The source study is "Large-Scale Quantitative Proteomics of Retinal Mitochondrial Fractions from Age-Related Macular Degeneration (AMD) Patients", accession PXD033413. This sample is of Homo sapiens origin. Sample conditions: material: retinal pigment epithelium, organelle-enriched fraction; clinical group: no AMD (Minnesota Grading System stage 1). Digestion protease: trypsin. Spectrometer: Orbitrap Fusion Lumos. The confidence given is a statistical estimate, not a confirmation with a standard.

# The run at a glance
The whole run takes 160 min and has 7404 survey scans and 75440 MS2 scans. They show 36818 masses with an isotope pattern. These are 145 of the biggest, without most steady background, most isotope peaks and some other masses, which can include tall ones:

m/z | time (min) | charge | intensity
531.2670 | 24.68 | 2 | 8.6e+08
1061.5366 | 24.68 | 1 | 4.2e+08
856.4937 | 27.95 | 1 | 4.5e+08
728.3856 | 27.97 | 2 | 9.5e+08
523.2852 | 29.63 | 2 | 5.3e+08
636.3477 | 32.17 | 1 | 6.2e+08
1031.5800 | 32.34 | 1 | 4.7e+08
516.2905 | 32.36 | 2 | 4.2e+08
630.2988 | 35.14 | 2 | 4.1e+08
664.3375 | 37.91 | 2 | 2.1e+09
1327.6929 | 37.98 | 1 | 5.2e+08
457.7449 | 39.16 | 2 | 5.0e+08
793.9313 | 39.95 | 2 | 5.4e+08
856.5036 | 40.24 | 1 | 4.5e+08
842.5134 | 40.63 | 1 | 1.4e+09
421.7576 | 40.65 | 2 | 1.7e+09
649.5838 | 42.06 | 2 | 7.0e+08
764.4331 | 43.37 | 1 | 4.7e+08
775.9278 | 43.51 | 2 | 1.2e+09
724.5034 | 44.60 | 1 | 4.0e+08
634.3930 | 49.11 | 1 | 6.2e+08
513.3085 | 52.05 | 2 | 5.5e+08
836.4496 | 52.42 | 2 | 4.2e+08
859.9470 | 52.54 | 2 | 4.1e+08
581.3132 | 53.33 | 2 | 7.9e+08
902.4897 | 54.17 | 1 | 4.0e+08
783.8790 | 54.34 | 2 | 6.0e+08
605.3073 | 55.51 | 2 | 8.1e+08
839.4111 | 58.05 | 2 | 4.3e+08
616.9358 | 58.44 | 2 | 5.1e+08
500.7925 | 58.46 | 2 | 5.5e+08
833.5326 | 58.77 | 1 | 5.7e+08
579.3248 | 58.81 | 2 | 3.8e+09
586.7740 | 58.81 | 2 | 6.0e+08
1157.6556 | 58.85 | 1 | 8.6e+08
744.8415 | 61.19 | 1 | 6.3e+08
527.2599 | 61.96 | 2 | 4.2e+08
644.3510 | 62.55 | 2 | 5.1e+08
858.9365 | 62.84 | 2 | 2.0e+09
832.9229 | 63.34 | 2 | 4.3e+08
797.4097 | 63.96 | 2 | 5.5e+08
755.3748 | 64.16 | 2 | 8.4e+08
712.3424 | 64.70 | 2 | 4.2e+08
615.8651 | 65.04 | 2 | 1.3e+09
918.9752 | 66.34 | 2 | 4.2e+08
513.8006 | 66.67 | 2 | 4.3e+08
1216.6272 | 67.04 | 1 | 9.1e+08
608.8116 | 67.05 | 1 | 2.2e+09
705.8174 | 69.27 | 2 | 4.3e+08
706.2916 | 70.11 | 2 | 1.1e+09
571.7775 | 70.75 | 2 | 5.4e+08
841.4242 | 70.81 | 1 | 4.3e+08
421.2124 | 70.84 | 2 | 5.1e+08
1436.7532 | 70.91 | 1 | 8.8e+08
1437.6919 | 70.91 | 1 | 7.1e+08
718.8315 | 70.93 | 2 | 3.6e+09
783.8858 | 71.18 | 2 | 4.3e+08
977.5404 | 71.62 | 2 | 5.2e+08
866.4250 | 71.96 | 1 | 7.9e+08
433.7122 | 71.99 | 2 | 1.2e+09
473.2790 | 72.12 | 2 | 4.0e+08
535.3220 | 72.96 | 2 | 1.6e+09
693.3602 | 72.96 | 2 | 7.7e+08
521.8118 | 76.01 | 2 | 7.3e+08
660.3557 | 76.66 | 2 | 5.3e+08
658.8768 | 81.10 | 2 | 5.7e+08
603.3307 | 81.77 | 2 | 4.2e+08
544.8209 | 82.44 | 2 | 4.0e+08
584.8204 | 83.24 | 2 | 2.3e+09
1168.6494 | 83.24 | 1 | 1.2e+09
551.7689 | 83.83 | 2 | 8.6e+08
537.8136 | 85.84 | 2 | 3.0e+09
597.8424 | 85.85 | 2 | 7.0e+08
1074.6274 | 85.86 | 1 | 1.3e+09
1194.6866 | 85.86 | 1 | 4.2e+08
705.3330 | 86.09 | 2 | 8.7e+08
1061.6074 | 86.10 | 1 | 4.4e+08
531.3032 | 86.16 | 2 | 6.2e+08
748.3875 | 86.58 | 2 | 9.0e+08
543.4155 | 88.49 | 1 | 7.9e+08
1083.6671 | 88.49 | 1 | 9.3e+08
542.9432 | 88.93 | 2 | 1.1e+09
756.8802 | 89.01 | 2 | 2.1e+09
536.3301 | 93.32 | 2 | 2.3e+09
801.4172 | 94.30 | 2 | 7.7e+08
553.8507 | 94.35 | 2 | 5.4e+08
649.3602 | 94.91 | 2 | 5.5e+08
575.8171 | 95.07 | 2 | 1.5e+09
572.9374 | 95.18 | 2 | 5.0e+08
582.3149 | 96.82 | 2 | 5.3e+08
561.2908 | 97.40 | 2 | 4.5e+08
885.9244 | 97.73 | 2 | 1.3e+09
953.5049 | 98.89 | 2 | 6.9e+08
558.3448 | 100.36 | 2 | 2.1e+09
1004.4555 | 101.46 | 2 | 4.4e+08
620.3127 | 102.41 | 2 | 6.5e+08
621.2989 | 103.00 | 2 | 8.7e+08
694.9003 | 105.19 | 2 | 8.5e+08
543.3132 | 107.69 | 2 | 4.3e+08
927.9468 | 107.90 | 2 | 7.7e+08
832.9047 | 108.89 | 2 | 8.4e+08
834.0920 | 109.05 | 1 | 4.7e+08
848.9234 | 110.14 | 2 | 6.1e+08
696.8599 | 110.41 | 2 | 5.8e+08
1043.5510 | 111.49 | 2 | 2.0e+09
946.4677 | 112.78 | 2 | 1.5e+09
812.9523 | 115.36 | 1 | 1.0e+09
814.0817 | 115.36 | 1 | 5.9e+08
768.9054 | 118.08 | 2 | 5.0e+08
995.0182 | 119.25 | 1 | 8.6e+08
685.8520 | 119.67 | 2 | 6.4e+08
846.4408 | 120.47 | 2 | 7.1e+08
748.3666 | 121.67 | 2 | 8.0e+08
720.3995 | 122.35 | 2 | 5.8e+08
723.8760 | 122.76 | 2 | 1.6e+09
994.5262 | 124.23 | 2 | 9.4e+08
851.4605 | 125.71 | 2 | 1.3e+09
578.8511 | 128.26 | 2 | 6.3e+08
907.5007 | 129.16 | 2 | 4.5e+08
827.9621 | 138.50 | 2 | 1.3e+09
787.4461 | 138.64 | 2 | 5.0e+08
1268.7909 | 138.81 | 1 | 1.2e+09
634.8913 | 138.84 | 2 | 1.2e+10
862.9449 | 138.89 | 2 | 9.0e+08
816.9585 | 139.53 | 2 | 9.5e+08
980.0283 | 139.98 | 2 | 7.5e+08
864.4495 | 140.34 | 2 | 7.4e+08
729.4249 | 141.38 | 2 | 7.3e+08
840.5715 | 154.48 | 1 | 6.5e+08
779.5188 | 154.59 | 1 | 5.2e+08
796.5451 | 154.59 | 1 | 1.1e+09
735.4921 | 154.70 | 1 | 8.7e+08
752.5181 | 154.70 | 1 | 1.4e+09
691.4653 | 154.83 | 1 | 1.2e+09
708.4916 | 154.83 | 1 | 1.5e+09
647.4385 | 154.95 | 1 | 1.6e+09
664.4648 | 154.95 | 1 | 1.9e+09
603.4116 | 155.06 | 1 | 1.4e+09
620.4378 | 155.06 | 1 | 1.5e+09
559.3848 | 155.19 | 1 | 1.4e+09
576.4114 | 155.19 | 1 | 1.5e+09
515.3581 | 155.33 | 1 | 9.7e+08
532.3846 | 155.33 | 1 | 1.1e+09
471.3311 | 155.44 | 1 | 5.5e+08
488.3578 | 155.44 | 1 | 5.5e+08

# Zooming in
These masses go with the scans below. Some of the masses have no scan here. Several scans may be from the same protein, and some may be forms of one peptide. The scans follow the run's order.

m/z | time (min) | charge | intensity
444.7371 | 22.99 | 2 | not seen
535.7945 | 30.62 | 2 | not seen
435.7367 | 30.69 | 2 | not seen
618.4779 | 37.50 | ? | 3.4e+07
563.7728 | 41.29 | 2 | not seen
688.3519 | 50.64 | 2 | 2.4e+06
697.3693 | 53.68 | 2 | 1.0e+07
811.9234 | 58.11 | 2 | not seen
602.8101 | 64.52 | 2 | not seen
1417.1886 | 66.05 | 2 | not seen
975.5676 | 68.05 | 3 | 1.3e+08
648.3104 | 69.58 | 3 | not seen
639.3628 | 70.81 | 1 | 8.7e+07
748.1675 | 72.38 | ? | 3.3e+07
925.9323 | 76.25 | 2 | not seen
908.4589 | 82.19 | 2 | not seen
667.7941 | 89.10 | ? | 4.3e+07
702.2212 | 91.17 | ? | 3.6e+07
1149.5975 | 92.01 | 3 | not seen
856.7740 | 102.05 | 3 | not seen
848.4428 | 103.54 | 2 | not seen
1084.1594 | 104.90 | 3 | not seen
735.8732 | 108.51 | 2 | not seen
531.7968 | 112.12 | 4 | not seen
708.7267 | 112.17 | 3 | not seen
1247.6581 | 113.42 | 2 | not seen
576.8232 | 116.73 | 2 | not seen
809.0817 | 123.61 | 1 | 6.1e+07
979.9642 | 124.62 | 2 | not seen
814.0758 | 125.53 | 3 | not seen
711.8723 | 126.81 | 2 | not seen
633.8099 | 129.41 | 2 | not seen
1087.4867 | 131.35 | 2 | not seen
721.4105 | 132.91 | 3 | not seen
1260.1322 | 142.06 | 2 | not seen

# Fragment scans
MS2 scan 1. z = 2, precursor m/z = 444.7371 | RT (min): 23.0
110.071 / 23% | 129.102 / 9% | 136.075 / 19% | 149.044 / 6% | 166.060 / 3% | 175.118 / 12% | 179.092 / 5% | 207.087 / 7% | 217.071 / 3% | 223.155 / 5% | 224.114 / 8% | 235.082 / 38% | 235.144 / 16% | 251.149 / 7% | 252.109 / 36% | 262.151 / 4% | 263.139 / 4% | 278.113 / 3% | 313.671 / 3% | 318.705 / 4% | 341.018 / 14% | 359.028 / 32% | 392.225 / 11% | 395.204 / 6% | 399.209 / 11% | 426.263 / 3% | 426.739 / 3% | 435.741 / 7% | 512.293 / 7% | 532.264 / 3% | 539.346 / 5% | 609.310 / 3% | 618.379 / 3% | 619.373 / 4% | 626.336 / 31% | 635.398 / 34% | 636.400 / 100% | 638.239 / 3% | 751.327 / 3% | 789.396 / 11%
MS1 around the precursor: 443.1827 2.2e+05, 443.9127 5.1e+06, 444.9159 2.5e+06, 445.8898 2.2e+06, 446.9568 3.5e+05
ID: VYNIHSR
Reliability: firm
Source protein: Membrane protein BRI3 (BRI3, O95415)
Fragment annotation: 110.071 is imm. H | 136.075 is imm. Y | 175.118 is y1+ | 235.144 is a2+ | 262.151 is y2+ | 263.139 is b2+ | 313.671 is y5++ | 395.204 is y6++ | 399.209 is y3+ | 512.293 is y4+ | 609.310 is b5-H2O+ | 626.336 is y5+ | 789.396 is y6+

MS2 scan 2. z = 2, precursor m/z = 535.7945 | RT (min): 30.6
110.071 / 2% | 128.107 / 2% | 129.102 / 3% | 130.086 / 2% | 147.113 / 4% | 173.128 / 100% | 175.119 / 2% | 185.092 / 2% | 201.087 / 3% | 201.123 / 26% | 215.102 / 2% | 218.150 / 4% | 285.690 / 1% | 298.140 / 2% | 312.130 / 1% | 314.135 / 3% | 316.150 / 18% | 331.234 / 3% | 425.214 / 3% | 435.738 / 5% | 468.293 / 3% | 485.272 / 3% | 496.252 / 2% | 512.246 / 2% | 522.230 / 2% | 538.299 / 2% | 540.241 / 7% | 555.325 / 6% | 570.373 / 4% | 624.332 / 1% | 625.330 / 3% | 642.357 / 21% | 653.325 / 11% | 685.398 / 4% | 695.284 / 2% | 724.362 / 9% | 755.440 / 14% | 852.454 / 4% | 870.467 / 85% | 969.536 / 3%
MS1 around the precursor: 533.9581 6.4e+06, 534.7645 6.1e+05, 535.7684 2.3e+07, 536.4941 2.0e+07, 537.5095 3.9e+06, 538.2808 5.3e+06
ID: TVDLSSHLAK
Reliability: firm
Source protein: Dolichyl-diphosphooligosaccharide--protein glycosyltransferase subunit 1 (RPN1, P04843)
Fragment annotation: 110.071 is imm. H | 129.102 is y1-H2O+ | 130.086 is y1-NH3+ | 147.113 is y1+ | 173.128 is a2+ | 201.123 is b2+ | 215.102 is int. VD | 218.150 is y2+ | 298.140 is b3-H2O+ | 312.130 is int. SSH | 316.150 is b3+ | 331.234 is y3+ | 425.214 is int. LSSH | 435.738 is y8++ | 468.293 is y4+ | 485.272 is y9++ | 538.299 is y5-NH3+ | 555.325 is y5+ | 625.330 is y6-NH3+ | 642.357 is y6+ | 755.440 is y7+ | 852.454 is y8-H2O+ | 870.467 is y8+ | 969.536 is y9+

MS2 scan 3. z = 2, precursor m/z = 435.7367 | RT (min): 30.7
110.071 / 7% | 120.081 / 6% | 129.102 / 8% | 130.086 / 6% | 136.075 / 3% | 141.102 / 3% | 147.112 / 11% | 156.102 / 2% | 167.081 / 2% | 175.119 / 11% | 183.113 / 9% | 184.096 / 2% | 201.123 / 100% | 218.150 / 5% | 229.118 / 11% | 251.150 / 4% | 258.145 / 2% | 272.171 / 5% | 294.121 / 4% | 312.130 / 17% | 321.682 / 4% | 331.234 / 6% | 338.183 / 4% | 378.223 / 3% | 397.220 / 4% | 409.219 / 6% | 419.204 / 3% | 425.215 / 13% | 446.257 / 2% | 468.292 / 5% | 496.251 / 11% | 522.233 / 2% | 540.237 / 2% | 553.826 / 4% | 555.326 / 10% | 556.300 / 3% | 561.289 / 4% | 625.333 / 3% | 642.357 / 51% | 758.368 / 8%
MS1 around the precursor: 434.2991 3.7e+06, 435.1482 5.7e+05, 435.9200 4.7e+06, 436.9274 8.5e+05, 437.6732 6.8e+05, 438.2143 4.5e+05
Relative to scan 2, this peptide measures about 200.12 Da lighter. The peaks in common include that scan's y1+, y2+, y3+, y4+, y5+ and y6+.
ID: DLSSHLAK
Reliability: firm
Source protein: Dolichyl-diphosphooligosaccharide--protein glycosyltransferase subunit 1 (RPN1, P04843)
Fragment annotation: 110.071 is imm. H | 129.102 is y1-H2O+ | 130.086 is y1-NH3+ | 147.112 is y1+ | 201.123 is a2+ | 218.150 is y2+ | 229.118 is b2+ | 251.150 is int. HL | 294.121 is int. SSH-H2O | 312.130 is int. SSH | 321.682 is y6++ | 331.234 is y3+ | 338.183 is int. SHL | 378.223 is y7++ | 409.219 is int. SHLA | 425.215 is int. LSSH | 468.292 is y4+ | 522.233 is b5-H2O+ | 540.237 is b5+ | 555.326 is y5+ | 625.333 is y6-NH3+ | 642.357 is y6+

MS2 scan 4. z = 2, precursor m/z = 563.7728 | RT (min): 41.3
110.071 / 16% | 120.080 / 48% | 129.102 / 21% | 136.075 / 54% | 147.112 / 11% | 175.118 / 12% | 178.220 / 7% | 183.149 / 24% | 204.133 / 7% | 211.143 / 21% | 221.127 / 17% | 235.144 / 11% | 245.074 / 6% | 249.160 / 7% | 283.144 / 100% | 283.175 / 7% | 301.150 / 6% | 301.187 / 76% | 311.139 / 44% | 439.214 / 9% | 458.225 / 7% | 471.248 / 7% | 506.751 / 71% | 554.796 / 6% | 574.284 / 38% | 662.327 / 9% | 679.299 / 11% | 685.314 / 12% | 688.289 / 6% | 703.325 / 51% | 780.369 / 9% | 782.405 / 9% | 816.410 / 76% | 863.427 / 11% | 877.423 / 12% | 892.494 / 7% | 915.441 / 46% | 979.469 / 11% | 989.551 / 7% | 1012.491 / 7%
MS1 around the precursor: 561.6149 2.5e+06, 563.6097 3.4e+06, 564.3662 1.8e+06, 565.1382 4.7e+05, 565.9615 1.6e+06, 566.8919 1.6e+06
ID: FYIEGSEPGK
Reliability: firm
Source protein: Mitochondrial import inner membrane translocase subunit Tim21 (TIMM21, Q9BVV7)
Fragment annotation: 120.080 is imm. F | 129.102 is y1-H2O+ | 136.075 is imm. Y | 147.112 is y1+ | 204.133 is y2+ | 283.144 is a2+ | 283.175 is y3-H2O+ | 301.187 is y3+ | 311.139 is b2+ | 574.284 is y6+ | 679.299 is b6-H2O+ | 685.314 is y7-H2O+ | 703.325 is y7+ | 816.410 is y8+ | 979.469 is y9+

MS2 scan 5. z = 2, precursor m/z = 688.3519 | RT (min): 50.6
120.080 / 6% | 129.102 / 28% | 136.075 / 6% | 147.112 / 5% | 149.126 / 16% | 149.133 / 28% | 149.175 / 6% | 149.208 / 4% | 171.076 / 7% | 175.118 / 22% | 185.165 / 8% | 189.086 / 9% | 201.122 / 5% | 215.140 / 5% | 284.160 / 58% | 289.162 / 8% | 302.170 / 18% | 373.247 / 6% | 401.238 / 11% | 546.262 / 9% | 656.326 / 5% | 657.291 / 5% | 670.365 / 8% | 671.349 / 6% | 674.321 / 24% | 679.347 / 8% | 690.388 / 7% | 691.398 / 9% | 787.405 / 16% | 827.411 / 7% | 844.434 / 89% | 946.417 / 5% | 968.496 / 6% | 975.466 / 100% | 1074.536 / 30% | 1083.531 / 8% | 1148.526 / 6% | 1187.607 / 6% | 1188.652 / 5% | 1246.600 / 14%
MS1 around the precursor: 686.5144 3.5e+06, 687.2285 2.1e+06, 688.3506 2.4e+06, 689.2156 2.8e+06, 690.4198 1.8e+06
ID: STLVMGIQQENR
Reliability: firm
Source protein: FGFR1 oncogene partner 2 (FGFR1OP2, Q9NVK5)
Fragment annotation: 171.076 is b2-H2O+ | 175.118 is y1+ | 189.086 is b2+ | 215.140 is int. TL | 284.160 is b3-H2O+ | 289.162 is y2+ | 302.170 is b3+ | 373.247 is a4+ | 401.238 is b4+ | 546.262 is y4+ | 657.291 is y5-NH3+ | 674.321 is y5+ | 679.347 is precursor-H2O++ | 787.405 is y6+ | 844.434 is y7+ | 975.466 is y8+ | 1074.536 is y9+ | 1187.607 is y10+

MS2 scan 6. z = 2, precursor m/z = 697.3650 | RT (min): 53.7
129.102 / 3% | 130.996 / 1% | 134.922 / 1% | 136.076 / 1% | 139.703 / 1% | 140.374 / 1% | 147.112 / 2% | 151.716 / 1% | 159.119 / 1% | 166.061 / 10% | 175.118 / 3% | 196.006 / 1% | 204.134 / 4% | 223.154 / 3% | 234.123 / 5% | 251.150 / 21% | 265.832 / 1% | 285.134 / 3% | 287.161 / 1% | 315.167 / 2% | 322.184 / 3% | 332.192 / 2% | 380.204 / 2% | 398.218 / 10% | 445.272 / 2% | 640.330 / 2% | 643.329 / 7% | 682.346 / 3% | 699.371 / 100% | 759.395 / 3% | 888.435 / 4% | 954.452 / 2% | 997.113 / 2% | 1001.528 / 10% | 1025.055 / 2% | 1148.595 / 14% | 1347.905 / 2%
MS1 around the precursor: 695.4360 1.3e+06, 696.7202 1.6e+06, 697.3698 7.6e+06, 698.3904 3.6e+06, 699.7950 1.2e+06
ID: none found

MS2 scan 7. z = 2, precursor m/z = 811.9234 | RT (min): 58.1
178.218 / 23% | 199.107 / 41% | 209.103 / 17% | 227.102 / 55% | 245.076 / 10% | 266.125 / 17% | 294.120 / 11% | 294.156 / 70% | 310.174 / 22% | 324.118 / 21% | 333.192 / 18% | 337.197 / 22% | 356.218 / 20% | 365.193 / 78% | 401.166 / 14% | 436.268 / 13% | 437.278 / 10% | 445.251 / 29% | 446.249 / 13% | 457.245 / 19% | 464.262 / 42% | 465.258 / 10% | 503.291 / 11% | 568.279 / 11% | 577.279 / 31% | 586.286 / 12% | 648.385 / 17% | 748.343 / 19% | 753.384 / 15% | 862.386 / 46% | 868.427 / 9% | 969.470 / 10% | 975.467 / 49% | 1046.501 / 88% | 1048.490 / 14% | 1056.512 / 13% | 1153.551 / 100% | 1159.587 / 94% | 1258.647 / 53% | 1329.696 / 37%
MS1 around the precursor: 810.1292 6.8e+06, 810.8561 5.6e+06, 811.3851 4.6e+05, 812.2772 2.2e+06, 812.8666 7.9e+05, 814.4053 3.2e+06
ID: VGHAVLAINGMDVNGR
Reliability: firm
Source protein: Trafficking protein particle complex subunit 4 (TRAPPC4, Q9Y296)
Fragment annotation: 209.103 is int. HA | 266.125 is int. GHA | 294.156 is b3+ | 337.197 is a4+ | 365.193 is b4+ | 436.268 is a5+ | 445.251 is y4+ | 446.249 is b5-H2O+ | 464.262 is b5+ | 648.385 is b7+ | 748.343 is y7+ | 753.384 is y15-H2O++ | 862.386 is y8+ | 975.467 is y9+ | 1046.501 is y10+ | 1159.587 is y11+ | 1258.647 is y12+ | 1329.696 is y13+

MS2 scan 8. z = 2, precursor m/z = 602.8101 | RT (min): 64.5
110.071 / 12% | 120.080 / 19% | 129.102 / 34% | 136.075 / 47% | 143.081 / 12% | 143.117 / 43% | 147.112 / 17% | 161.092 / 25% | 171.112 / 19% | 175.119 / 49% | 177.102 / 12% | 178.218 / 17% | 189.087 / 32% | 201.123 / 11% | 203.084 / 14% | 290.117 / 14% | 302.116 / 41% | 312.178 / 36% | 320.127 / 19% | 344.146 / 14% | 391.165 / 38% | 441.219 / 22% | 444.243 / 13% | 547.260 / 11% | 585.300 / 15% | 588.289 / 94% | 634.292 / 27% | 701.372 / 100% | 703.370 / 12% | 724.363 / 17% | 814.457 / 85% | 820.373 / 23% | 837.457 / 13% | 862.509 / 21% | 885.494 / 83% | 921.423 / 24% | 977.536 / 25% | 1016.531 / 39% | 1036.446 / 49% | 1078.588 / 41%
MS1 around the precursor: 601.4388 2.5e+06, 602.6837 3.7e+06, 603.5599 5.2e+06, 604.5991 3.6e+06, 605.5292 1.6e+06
ID: TSMALLFEHR
Reliability: firm
Source protein: Lactosylceramide alpha-2,3-sialyltransferase (ST3GAL5, Q9UNP4)
Fragment annotation: 110.071 is imm. H | 120.080 is imm. F | 161.092 is a2+ | 175.119 is y1+ | 189.087 is b2+ | 203.084 is int. MA | 290.117 is int. SMA | 302.116 is b3-H2O+ | 312.178 is y2+ | 320.127 is b3+ | 391.165 is b4+ | 441.219 is y3+ | 588.289 is y4+ | 701.372 is y5+ | 814.457 is y6+ | 885.494 is y7+ | 1016.531 is y8+
Probably co-isolated: AVDTWSWGER [z=2] - 171.112 is b2+ | 547.260 is y4+ | 634.292 is y5+ | 820.373 is y6+ | 921.423 is y7+ | 1036.446 is y8+

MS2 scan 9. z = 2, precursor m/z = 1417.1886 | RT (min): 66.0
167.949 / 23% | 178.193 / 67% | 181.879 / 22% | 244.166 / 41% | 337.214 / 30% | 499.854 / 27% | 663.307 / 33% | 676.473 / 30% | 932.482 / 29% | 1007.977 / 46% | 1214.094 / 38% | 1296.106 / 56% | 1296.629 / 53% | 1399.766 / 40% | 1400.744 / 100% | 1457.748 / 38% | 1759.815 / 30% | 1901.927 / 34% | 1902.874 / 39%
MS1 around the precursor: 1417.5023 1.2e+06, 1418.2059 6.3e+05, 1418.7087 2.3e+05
ID: KEGGQYGLVAAC(cam)AAGGQGHAMIVEAYPK
Reliability: good
Source protein: Trifunctional enzyme subunit beta, mitochondrial (HADHB, P55084)
Fragment annotation: 244.166 is y2+ | 663.307 is b6+ | 932.482 is b9+ | 1007.977 is b21++ | 1214.094 is b25++ | 1457.748 is y14+ | 1759.815 is y17+ | 1901.927 is y19+

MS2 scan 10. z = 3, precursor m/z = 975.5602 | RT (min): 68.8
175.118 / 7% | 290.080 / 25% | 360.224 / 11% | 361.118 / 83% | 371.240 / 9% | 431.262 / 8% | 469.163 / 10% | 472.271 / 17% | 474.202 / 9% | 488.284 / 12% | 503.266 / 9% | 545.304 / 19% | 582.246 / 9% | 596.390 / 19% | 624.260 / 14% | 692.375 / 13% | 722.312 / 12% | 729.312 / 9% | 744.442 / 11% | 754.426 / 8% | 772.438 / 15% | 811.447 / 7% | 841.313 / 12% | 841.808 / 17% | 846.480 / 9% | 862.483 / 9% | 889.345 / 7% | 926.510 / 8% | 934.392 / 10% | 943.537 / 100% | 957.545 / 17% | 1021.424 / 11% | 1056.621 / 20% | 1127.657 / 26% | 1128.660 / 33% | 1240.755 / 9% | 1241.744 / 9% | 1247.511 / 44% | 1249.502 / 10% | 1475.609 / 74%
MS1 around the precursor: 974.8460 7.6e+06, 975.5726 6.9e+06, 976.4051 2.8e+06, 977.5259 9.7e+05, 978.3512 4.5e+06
ID: RLLAVYALPSWGRAELALSLLQETPR isolated at M+1
Reliability: tentative
Source protein: E3 ubiquitin-protein ligase RNF31 (RNF31, Q96EP0), if the peptide is right
Fragment annotation: 472.271 is y8++ | 926.510 is y8-NH3+ | 943.537 is y8+ | 1056.621 is y9+ | 1127.657 is y10+ | 1128.660 is y10+ isotope | 1240.755 is y11+

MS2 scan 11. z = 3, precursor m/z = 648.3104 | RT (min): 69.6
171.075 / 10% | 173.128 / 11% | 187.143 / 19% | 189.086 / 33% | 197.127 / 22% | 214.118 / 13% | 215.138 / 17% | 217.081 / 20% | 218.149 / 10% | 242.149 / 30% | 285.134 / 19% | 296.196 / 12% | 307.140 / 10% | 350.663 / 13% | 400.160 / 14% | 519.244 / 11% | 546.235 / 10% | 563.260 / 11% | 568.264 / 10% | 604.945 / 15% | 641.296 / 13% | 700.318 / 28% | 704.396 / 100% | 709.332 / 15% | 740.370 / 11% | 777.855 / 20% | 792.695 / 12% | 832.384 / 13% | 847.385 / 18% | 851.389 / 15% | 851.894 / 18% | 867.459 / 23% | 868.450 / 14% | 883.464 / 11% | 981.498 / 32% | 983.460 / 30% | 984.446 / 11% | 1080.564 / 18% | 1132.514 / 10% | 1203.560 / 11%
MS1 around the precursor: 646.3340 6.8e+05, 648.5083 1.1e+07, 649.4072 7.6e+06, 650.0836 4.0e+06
ID: LQFHDVAGDIFHQQC(cam)K
Reliability: firm
Source protein: Glucose-6-phosphate 1-dehydrogenase (G6PD, P11413)
Fragment annotation: 242.149 is b2+ | 307.140 is y2+ | 350.663 is y5++ | 400.160 is int. FHD | 546.235 is y4-NH3+ | 563.260 is y4+ | 641.296 is b5+ | 700.318 is y5+ | 709.332 is y12++ | 740.370 is b6+ | 777.855 is y13++ | 847.385 is y6+ | 851.389 is y14++ | 851.894 is y14++ isotope | 983.460 is b9+ | 1132.514 is y9+ | 1203.560 is y10+
Probably co-isolated: ITVNYPPYISK [z=2] - 215.138 is b2+ | 704.396 is y6+ | 867.459 is y7+ | 981.498 is y8+ | 1080.564 is y9+

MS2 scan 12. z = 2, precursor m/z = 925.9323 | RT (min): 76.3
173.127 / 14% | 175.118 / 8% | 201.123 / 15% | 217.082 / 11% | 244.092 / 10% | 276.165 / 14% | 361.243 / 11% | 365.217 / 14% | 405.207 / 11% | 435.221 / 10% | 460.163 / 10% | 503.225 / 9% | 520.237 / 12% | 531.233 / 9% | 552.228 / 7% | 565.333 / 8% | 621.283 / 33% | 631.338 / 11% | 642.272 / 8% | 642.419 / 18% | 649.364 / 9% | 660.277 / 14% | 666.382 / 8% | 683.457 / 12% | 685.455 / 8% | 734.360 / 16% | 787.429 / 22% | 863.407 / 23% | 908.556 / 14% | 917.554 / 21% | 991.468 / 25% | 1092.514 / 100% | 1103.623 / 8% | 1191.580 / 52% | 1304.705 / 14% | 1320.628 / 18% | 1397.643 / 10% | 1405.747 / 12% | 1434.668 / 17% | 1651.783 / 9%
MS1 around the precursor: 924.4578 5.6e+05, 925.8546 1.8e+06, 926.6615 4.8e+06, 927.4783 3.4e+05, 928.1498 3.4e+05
ID: SLDTNEVTQEITDETR
Reliability: firm
Source protein: Mitogen-activated protein kinase kinase kinase kinase 2 (MAP4K2, Q12851)
Fragment annotation: 173.127 is a2+ | 175.118 is y1+ | 201.123 is b2+ | 217.082 is int. DT | 244.092 is int. NE | 276.165 is y2+ | 405.207 is y3+ | 460.163 is int. DTNE | 520.237 is y4+ | 531.233 is b5+ | 621.283 is y5+ | 642.272 is b6-H2O+ | 660.277 is b6+ | 734.360 is y6+ | 863.407 is y7+ | 991.468 is y8+ | 1092.514 is y9+ | 1191.580 is y10+ | 1320.628 is y11+ | 1434.668 is y12+

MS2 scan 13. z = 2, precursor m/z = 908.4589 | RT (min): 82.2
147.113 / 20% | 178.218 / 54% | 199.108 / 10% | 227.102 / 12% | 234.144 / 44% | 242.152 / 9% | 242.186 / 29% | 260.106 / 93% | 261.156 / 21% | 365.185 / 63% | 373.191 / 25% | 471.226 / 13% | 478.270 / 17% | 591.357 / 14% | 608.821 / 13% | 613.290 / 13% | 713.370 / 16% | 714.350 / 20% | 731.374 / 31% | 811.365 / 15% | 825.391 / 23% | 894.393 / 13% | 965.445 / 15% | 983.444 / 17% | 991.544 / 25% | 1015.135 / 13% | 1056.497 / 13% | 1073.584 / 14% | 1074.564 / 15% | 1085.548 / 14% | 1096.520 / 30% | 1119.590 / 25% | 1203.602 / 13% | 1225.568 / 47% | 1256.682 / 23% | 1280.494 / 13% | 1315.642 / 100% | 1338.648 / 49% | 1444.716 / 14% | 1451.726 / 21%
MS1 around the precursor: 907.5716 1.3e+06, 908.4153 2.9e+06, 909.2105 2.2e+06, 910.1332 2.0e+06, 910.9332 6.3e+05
ID: TSLEEHQSALELIMSK
Reliability: firm
Source protein: FGFR1 oncogene partner 2 (FGFR1OP2, Q9NVK5)
Fragment annotation: 147.113 is y1+ | 234.144 is y2+ | 365.185 is y3+ | 478.270 is y4+ | 591.357 is y5+ | 613.290 is b11++ | 894.393 is b8-H2O+ | 965.445 is b9-H2O+ | 983.444 is b9+ | 991.544 is y9+ | 1096.520 is b10+ | 1119.590 is y10+ | 1225.568 is b11+ | 1256.682 is y11+ | 1338.648 is b12+ | 1451.726 is b13+

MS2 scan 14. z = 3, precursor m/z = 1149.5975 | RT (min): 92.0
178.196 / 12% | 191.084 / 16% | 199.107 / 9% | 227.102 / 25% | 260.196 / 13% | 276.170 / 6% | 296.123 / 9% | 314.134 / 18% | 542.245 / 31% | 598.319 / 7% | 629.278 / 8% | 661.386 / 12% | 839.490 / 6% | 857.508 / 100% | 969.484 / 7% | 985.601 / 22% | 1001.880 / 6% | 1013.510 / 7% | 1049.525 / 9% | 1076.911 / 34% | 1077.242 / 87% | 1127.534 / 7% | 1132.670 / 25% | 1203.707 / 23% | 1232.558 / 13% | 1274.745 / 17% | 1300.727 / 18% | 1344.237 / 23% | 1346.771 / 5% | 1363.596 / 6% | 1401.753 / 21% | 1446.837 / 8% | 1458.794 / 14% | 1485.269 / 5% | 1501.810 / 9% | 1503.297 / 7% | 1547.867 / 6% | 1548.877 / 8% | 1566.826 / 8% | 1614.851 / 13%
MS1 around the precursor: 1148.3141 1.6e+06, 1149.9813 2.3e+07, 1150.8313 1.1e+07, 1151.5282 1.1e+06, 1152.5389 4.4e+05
ID: unassigned

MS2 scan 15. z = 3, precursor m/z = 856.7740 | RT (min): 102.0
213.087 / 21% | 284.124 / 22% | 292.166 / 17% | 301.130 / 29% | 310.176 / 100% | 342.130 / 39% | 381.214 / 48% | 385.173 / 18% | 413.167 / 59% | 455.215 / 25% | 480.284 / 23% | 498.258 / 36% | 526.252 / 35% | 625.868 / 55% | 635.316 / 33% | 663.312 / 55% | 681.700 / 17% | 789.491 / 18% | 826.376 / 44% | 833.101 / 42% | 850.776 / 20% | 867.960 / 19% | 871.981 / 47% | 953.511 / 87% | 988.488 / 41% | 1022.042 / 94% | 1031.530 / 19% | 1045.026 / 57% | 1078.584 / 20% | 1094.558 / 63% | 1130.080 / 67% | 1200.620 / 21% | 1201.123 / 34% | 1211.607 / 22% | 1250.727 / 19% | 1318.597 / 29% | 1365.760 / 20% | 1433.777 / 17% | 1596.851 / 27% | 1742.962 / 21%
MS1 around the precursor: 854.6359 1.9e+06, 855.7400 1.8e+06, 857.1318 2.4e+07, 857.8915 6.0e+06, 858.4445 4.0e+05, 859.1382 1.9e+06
ID: APDELHYTYLDTFGRPVIVAYK
Reliability: good
Source protein: Dolichyl-diphosphooligosaccharide--protein glycosyltransferase subunit 1 (RPN1, P04843)
Fragment annotation: 213.087 is int. PD | 284.124 is b3+ | 292.166 is y2-H2O+ | 301.130 is int. HY | 310.176 is y2+ | 342.130 is int. PDE | 381.214 is y3+ | 385.173 is a4+ | 413.167 is b4+ | 455.215 is b8-H2O++ | 480.284 is y4+ | 498.258 is a5+ | 526.252 is b5+ | 625.868 is y11++ | 635.316 is a6+ | 663.312 is b6+ | 789.491 is y7+ | 826.376 is b7+ | 833.101 is y21+++ | 850.776 is precursor-H2O+++ | 871.981 is y15++ | 953.511 is y16++ | 988.488 is b17++ | 1022.042 is y17++ | 1045.026 is b18++ | 1078.584 is y18++ | 1094.558 is b19++ | 1130.080 is b20++ | 1200.620 is y20++ | 1201.123 is y20++ isotope | 1211.607 is b21++ | 1250.727 is y11+ | 1318.597 is b11+ | 1365.760 is y12+ | 1742.962 is y15+

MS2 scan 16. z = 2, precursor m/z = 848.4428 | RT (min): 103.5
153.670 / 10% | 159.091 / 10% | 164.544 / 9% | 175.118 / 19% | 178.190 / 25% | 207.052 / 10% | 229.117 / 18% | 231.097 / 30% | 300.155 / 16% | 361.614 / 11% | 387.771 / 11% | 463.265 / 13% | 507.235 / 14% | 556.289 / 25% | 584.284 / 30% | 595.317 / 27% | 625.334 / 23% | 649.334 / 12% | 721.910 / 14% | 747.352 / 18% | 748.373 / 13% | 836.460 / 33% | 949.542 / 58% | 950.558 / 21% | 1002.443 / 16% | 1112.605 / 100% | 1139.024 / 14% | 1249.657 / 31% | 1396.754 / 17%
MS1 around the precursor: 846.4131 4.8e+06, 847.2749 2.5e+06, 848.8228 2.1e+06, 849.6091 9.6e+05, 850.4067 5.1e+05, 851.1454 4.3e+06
ID: IDAFHYIQLGTVYR
Reliability: firm
Source protein: 5'-nucleotidase domain-containing protein 3 (NT5DC3, Q86UY8)
Fragment annotation: 175.118 is y1+ | 229.117 is b2+ | 300.155 is b3+ | 556.289 is a5+ | 584.284 is b5+ | 595.317 is y5+ | 625.334 is y10++ | 747.352 is b6+ | 836.460 is y7+ | 949.542 is y8+ | 1112.605 is y9+ | 1249.657 is y10+

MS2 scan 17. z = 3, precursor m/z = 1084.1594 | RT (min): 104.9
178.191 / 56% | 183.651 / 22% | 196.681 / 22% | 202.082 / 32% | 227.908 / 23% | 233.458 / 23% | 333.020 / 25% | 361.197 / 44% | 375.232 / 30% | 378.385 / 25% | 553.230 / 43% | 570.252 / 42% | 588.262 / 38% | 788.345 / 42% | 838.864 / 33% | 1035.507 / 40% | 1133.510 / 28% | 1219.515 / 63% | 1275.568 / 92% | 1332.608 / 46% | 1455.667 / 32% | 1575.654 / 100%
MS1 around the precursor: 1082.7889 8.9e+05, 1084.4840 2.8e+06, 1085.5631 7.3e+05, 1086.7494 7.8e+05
ID: SNADSLIGLDLSSVSDTPC(cam)VSSTDHDSDTVR
Reliability: tentative
Source protein: Zinc finger FYVE domain-containing protein 16 (ZFYVE16, Q7Z3T8), if the peptide is right
Fragment annotation: 202.082 is b2+ | 375.232 is y3+ | 570.252 is b6-H2O+ | 588.262 is b6+ | 788.345 is y14++ | 838.864 is y15++ | 1219.515 is y11+ | 1275.568 is y24++ | 1575.654 is y14+

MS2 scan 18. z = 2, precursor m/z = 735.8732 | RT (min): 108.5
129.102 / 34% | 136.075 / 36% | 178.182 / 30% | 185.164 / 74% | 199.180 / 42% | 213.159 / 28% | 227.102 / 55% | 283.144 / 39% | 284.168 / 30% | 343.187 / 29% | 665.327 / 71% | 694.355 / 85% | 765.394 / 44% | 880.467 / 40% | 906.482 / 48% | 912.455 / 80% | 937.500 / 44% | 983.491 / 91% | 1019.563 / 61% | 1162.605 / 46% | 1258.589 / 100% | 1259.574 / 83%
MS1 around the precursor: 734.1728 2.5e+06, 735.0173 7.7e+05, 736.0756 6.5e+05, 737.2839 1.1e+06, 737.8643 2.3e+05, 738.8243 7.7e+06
ID: VLSGMAFAGFVSER
Reliability: good
Source protein: Myotubularin-related protein 13 (SBF2, Q86WG5)
Fragment annotation: 185.164 is a2+ | 213.159 is b2+ | 694.355 is y6+ | 765.394 is y7+ | 912.455 is y8+ | 983.491 is y9+ | 1258.589 is y12+

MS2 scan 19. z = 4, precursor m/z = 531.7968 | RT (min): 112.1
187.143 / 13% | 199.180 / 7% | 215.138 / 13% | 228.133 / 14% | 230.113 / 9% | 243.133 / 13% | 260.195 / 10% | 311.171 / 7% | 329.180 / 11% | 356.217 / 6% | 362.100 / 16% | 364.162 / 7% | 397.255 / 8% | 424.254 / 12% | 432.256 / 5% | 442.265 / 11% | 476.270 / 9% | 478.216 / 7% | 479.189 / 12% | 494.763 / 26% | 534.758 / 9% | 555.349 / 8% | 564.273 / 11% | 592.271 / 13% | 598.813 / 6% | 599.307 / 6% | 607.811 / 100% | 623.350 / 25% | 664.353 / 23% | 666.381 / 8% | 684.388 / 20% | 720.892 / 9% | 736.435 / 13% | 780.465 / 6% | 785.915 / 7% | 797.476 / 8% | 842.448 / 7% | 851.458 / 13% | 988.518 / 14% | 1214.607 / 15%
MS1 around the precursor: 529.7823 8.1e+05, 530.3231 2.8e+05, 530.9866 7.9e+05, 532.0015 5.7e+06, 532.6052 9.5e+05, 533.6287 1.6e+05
ID: VQTLLELLPEHDLPEHLK
Reliability: firm
Source protein: Lactosylceramide alpha-2,3-sialyltransferase (ST3GAL5, Q9UNP4)
Fragment annotation: 187.143 is int. TL-CO | 215.138 is int. TL | 228.133 is b2+ | 230.113 is int. QT | 243.133 is int. LE | 260.195 is y2+ | 311.171 is b3-H2O+ | 329.180 is b3+ | 356.217 is int. LLE | 364.162 is int. PEH | 397.255 is y3+ | 424.254 is b4-H2O+ | 442.265 is b4+ | 479.189 is int. PEHD | 494.763 is y8++ | 555.349 is b5+ | 592.271 is int. PEHDL | 607.811 is y10++ | 623.350 is y5+ | 664.353 is y11++ | 666.381 is b6-H2O+ | 684.388 is b6+ | 720.892 is y12++ | 736.435 is y6+ | 797.476 is b7+ | 851.458 is y7+ | 988.518 is y8+ | 1214.607 is y10+

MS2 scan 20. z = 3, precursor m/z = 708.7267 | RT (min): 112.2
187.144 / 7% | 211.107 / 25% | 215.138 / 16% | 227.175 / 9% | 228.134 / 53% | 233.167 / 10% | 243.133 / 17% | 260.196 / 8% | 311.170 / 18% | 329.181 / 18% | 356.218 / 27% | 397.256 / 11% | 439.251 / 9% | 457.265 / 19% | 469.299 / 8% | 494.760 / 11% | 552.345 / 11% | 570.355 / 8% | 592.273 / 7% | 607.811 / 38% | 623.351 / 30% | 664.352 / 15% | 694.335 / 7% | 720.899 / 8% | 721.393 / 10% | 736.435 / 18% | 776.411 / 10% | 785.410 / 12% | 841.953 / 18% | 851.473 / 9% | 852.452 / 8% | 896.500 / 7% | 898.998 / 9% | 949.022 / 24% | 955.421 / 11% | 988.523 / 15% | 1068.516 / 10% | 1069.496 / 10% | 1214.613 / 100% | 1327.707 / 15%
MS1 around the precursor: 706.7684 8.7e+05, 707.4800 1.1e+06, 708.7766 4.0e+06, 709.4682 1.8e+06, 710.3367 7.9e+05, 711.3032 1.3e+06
Same neutral mass as scan 19, in a different charge state and at about the same time. Shared peaks include scan 19's y6+, y7+, y8+, y8++, y10+, y10++, y11++ and y12++.
ID: VQTLLELLPEHDLPEHLK
Reliability: firm
Source protein: Lactosylceramide alpha-2,3-sialyltransferase (ST3GAL5, Q9UNP4)
Fragment annotation: 187.144 is int. TL-CO | 211.107 is b2-NH3+ | 215.138 is int. TL | 227.175 is int. LL | 228.134 is b2+ | 243.133 is int. LE | 260.196 is y2+ | 311.170 is b3-H2O+ | 329.181 is b3+ | 356.218 is int. LLE | 397.256 is y3+ | 457.265 is int. TLLE | 469.299 is int. LLEL | 494.760 is y8++ | 592.273 is int. PEHDL | 607.811 is y10++ | 623.351 is y5+ | 664.352 is y11++ | 720.899 is y12++ | 736.435 is y6+ | 776.411 is y13-H2O++ | 785.410 is y13++ | 841.953 is y14++ | 851.473 is y7+ | 949.022 is y16++ | 988.523 is y8+ | 1214.613 is y10+ | 1327.707 is y11+

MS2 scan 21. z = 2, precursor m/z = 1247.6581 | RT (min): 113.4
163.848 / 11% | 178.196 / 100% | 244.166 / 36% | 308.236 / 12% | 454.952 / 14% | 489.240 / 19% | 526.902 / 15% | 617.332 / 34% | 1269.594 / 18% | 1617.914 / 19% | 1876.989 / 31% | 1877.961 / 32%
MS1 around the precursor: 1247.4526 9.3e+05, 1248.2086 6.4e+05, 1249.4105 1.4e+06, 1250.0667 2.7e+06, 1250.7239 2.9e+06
ID: TSMALLFEHRYSVDLLPFVQK
Reliability: tentative
Runners-up: LPDYKPYPMYPATTSLVNVVPK isolated at M+1 - speculative
Source protein: Lactosylceramide alpha-2,3-sialyltransferase (ST3GAL5, Q9UNP4), if the peptide is right
Fragment annotation under the best match: 617.332 is b6+ | 1876.989 is b16+ | 1877.961 is y15+

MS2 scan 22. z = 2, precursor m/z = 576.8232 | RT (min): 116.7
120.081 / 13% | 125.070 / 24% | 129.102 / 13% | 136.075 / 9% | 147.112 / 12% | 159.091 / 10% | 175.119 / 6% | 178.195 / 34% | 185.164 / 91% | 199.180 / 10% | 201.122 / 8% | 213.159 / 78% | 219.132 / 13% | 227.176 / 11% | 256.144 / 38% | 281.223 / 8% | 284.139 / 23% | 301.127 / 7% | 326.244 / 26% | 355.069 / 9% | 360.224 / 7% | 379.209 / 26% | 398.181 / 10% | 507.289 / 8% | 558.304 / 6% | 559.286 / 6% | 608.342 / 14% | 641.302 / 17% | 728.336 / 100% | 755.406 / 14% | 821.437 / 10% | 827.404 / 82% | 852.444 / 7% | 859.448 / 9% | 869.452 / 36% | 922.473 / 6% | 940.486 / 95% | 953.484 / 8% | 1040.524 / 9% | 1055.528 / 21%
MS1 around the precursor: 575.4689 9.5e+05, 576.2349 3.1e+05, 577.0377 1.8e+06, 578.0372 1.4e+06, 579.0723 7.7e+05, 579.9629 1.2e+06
ID: VLLVSFDGFR
Reliability: firm
Source protein: Ectonucleotide pyrophosphatase/phosphodiesterase family member 5 (ENPP5, Q9UJA9)
Fragment annotation: 120.081 is imm. F | 175.119 is y1+ | 185.164 is a2+ | 199.180 is int. LL-CO | 213.159 is b2+ | 227.176 is int. LL | 326.244 is b3+ | 379.209 is y3+ | 641.302 is y5+ | 728.336 is y6+ | 827.404 is y7+ | 922.473 is y8-H2O+ | 940.486 is y8+

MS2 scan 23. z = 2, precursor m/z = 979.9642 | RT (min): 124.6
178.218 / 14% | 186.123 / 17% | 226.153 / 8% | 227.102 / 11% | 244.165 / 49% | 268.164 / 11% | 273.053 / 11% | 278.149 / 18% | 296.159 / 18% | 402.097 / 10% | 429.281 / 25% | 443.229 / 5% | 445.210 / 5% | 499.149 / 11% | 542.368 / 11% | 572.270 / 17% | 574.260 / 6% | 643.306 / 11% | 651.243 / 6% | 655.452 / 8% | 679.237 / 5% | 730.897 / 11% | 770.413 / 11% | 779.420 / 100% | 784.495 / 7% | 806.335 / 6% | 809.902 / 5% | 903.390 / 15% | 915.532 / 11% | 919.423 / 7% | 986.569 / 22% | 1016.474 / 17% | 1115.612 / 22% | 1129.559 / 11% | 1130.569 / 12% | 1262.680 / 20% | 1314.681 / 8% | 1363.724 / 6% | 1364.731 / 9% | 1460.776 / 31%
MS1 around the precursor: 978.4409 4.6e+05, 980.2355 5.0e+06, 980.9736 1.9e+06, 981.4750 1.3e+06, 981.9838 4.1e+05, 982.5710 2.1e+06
ID: none found

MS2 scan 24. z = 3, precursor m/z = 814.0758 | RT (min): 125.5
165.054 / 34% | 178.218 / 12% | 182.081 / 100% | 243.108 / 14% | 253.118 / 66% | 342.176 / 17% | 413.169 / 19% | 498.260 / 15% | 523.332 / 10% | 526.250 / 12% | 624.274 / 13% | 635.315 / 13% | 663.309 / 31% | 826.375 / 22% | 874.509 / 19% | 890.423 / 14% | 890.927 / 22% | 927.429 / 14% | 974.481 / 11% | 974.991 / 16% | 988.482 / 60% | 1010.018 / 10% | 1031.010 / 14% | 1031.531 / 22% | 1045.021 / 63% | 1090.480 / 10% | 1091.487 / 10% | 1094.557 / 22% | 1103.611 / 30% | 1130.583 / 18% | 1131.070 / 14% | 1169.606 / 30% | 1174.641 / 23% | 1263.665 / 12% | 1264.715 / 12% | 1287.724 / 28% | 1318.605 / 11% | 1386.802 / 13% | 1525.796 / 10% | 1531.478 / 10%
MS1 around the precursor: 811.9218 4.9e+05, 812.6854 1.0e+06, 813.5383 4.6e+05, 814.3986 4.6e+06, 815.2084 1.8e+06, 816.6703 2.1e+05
Relative to scan 15, the neutral mass is about 128.09 Da lighter. Shared peaks include scan 15's b4+, b5+, b6+, b7+, b11+, b17++, b18++ and b19++. Shifted by that mass: that scan's y2+ to 182.081 (y1+ here), y3+ to 253.118 (y2+ here).
ID: APDELHYTYLDTFGRPVIVAY
Reliability: firm
Source protein: Dolichyl-diphosphooligosaccharide--protein glycosyltransferase subunit 1 (RPN1, P04843)
Fragment annotation: 182.081 is y1+ | 253.118 is y2+ | 413.169 is b4+ | 526.250 is b5+ | 635.315 is a6+ | 663.309 is b6+ | 826.375 is b7+ | 874.509 is y8+ | 890.423 is b15++ | 890.927 is b15++ isotope | 927.429 is b8+ | 988.482 is b17++ | 1045.021 is b18++ | 1090.480 is b9+ | 1091.487 is b9+ isotope | 1094.557 is b19++ | 1318.605 is b11+

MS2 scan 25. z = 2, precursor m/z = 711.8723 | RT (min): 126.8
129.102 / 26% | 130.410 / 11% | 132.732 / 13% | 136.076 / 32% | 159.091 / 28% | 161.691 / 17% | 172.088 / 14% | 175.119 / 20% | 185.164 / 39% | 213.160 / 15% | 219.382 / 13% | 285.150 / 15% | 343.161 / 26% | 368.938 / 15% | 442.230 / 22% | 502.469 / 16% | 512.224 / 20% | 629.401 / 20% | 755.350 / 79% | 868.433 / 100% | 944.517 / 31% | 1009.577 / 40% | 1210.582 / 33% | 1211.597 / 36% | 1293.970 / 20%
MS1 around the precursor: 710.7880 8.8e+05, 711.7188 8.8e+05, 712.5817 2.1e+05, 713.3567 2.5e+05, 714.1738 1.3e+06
ID: VLNDIISTMFNR
Reliability: good
Source protein: Protein OSCP1 (OSCP1, Q8WVF1)
Fragment annotation: 175.119 is y1+ | 185.164 is a2+ | 213.160 is b2+ | 343.161 is int. LND | 442.230 is b4+ | 755.350 is y6+ | 868.433 is y7+ | 1210.582 is y10+

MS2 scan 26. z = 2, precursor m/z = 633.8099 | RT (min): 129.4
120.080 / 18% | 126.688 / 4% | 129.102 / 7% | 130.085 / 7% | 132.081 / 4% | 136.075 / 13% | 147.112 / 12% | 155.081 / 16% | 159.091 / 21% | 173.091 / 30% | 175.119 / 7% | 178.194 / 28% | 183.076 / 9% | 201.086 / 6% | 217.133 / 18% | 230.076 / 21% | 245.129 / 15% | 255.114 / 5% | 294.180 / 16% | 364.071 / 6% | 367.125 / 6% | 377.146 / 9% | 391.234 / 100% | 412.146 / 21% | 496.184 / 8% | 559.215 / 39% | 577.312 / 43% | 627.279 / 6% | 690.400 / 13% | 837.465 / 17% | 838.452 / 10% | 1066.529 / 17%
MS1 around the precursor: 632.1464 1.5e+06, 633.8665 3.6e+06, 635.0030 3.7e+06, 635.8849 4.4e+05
ID: AEDIEQMRFK
Reliability: good
Source protein: TBC1 domain family member 9B (TBC1D9B, Q66K14)
Fragment annotation: 120.080 is imm. F | 129.102 is y1-H2O+ | 130.085 is y1-NH3+ | 147.112 is y1+ | 173.091 is a2+ | 183.076 is b2-H2O+ | 201.086 is b2+ | 294.180 is y2+ | 1066.529 is y8+

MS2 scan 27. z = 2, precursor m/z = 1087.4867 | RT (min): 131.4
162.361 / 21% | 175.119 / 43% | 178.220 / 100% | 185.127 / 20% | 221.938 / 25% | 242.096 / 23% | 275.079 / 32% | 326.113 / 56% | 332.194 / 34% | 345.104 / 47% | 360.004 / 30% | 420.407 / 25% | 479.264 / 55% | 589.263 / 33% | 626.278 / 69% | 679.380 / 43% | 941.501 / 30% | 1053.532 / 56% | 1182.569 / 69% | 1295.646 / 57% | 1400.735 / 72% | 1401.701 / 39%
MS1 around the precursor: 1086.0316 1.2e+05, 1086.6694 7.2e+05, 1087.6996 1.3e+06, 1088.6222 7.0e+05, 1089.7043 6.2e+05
ID: DDNIC(cam)NFLEGGSLIGGSDYK
Reliability: good
Source protein: AP-3 complex subunit sigma-2 (AP3S2, P59780) (or a close relative)
Fragment annotation: 345.104 is b3+ | 626.278 is y6+ | 1053.532 is y11+ | 1182.569 is y12+ | 1295.646 is y13+

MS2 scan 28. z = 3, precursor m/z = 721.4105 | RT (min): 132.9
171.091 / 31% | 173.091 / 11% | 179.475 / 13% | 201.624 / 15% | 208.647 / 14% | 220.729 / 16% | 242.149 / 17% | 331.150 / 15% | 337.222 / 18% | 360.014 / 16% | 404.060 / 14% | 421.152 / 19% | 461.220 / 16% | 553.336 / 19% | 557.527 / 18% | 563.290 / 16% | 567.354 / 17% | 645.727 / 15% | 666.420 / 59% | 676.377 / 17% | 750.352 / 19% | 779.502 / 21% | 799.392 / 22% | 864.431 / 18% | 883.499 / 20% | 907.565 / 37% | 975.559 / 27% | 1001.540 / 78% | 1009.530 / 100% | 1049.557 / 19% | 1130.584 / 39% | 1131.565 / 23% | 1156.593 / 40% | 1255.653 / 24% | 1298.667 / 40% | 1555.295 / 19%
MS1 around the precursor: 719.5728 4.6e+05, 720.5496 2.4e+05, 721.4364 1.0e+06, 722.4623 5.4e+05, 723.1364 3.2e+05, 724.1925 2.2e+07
ID: LLT(-h2o)SGIVIQVFPLHDSEALK
Reliability: speculative
Runners-up: LLTS(-h2o)GIVIQVFPLHDSEALK - speculative
Source protein: Anoctamin-10 (ANO10, Q9NW15), if the peptide is right
Fragment annotation under the best match: 567.354 is b6+ | 666.420 is b7+ | 779.502 is b8+ | 799.392 is y7+ | 883.499 is y16++ | 907.565 is b9+ | 1009.530 is y9+ | 1156.593 is y10+ | 1255.653 is y11+

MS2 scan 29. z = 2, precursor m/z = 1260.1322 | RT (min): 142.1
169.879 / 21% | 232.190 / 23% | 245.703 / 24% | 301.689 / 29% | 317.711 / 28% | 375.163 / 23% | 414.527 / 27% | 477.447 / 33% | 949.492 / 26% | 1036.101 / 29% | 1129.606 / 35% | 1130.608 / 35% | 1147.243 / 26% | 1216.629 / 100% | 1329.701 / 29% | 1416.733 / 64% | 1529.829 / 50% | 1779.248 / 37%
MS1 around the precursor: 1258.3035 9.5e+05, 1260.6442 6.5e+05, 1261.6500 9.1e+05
ID: TSWLQDC(cam)VLSLSPTNDLMVIAR
Reliability: good
Source protein: Rab3 GTPase-activating protein non-catalytic subunit (RAB3GAP2, Q9H2M9)
Fragment annotation: 375.163 is b3+ | 1129.606 is y10+ | 1130.608 is y10+ isotope | 1216.629 is y11+ | 1329.701 is y12+ | 1416.733 is y13+ | 1529.829 is y14+

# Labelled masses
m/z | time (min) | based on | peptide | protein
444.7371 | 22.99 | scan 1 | VYNIHSR | BRI3
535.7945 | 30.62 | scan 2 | TVDLSSHLAK | RPN1
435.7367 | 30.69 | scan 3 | DLSSHLAK | RPN1
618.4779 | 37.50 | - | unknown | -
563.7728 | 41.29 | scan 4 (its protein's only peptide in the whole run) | FYIEGSEPGK | TIMM21 (rests on one peptide)
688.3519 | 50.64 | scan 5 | STLVMGIQQENR | FGFR1OP2
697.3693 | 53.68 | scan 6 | unknown | -
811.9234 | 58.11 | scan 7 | VGHAVLAINGMDVNGR | TRAPPC4
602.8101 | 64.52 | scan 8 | TSMALLFEHR | ST3GAL5
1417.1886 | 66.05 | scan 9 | KEGGQYGLVAAC(cam)AAGGQGHAMIVEAYPK | HADHB
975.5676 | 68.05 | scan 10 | RLLAVYALPSWGRAELALSLLQETPR isolated at M+1 (uncertain) | RNF31, if the peptide is right
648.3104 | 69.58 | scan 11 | LQFHDVAGDIFHQQC(cam)K | G6PD
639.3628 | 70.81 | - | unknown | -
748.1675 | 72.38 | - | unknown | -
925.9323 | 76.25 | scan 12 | SLDTNEVTQEITDETR | MAP4K2
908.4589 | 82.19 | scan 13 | TSLEEHQSALELIMSK | FGFR1OP2
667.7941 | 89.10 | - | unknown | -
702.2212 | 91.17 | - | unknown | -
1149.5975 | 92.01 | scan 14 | unknown | -
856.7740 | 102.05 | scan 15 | APDELHYTYLDTFGRPVIVAYK | RPN1
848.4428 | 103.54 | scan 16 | IDAFHYIQLGTVYR | NT5DC3
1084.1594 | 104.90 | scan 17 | SNADSLIGLDLSSVSDTPC(cam)VSSTDHDSDTVR (uncertain) | ZFYVE16, if the peptide is right
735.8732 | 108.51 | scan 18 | VLSGMAFAGFVSER | SBF2
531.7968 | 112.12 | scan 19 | VQTLLELLPEHDLPEHLK | ST3GAL5
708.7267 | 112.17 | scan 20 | VQTLLELLPEHDLPEHLK | ST3GAL5
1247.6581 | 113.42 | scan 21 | TSMALLFEHRYSVDLLPFVQK (uncertain) | ST3GAL5, if the peptide is right
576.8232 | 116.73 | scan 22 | VLLVSFDGFR | ENPP5
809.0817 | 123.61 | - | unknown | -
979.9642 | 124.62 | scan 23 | unknown | -
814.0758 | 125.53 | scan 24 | APDELHYTYLDTFGRPVIVAY | RPN1
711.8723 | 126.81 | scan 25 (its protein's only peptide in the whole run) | VLNDIISTMFNR | OSCP1 (rests on one peptide)
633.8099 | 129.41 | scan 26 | AEDIEQMRFK | TBC1D9B
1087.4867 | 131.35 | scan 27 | DDNIC(cam)NFLEGGSLIGGSDYK | AP3S2 (or a close relative)
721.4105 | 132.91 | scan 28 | LLT(-h2o)SGIVIQVFPLHDSEALK (only a guess) | ANO10, if the peptide is right
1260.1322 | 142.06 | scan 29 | TSWLQDC(cam)VLSLSPTNDLMVIAR | RAB3GAP2

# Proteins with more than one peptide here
- Scans 2, 3, 15 and 24: 4 peptides of Dolichyl-diphosphooligosaccharide--protein glycosyltransferase subunit 1 (RPN1, P04843). These scans cover residues 39-48 and 392-413 of its 607 residues.
- Scans 5 and 13: 2 peptides of FGFR1 oncogene partner 2 (FGFR1OP2, Q9NVK5). These scans cover residues 63-74 and 88-103 of its 253 residues.
- Scans 8, 19 and 20: 2 peptides of Lactosylceramide alpha-2,3-sialyltransferase (ST3GAL5, Q9UNP4). These scans cover residues 127-136 and 171-188 of its 418 residues. Scan 21 may belong here too.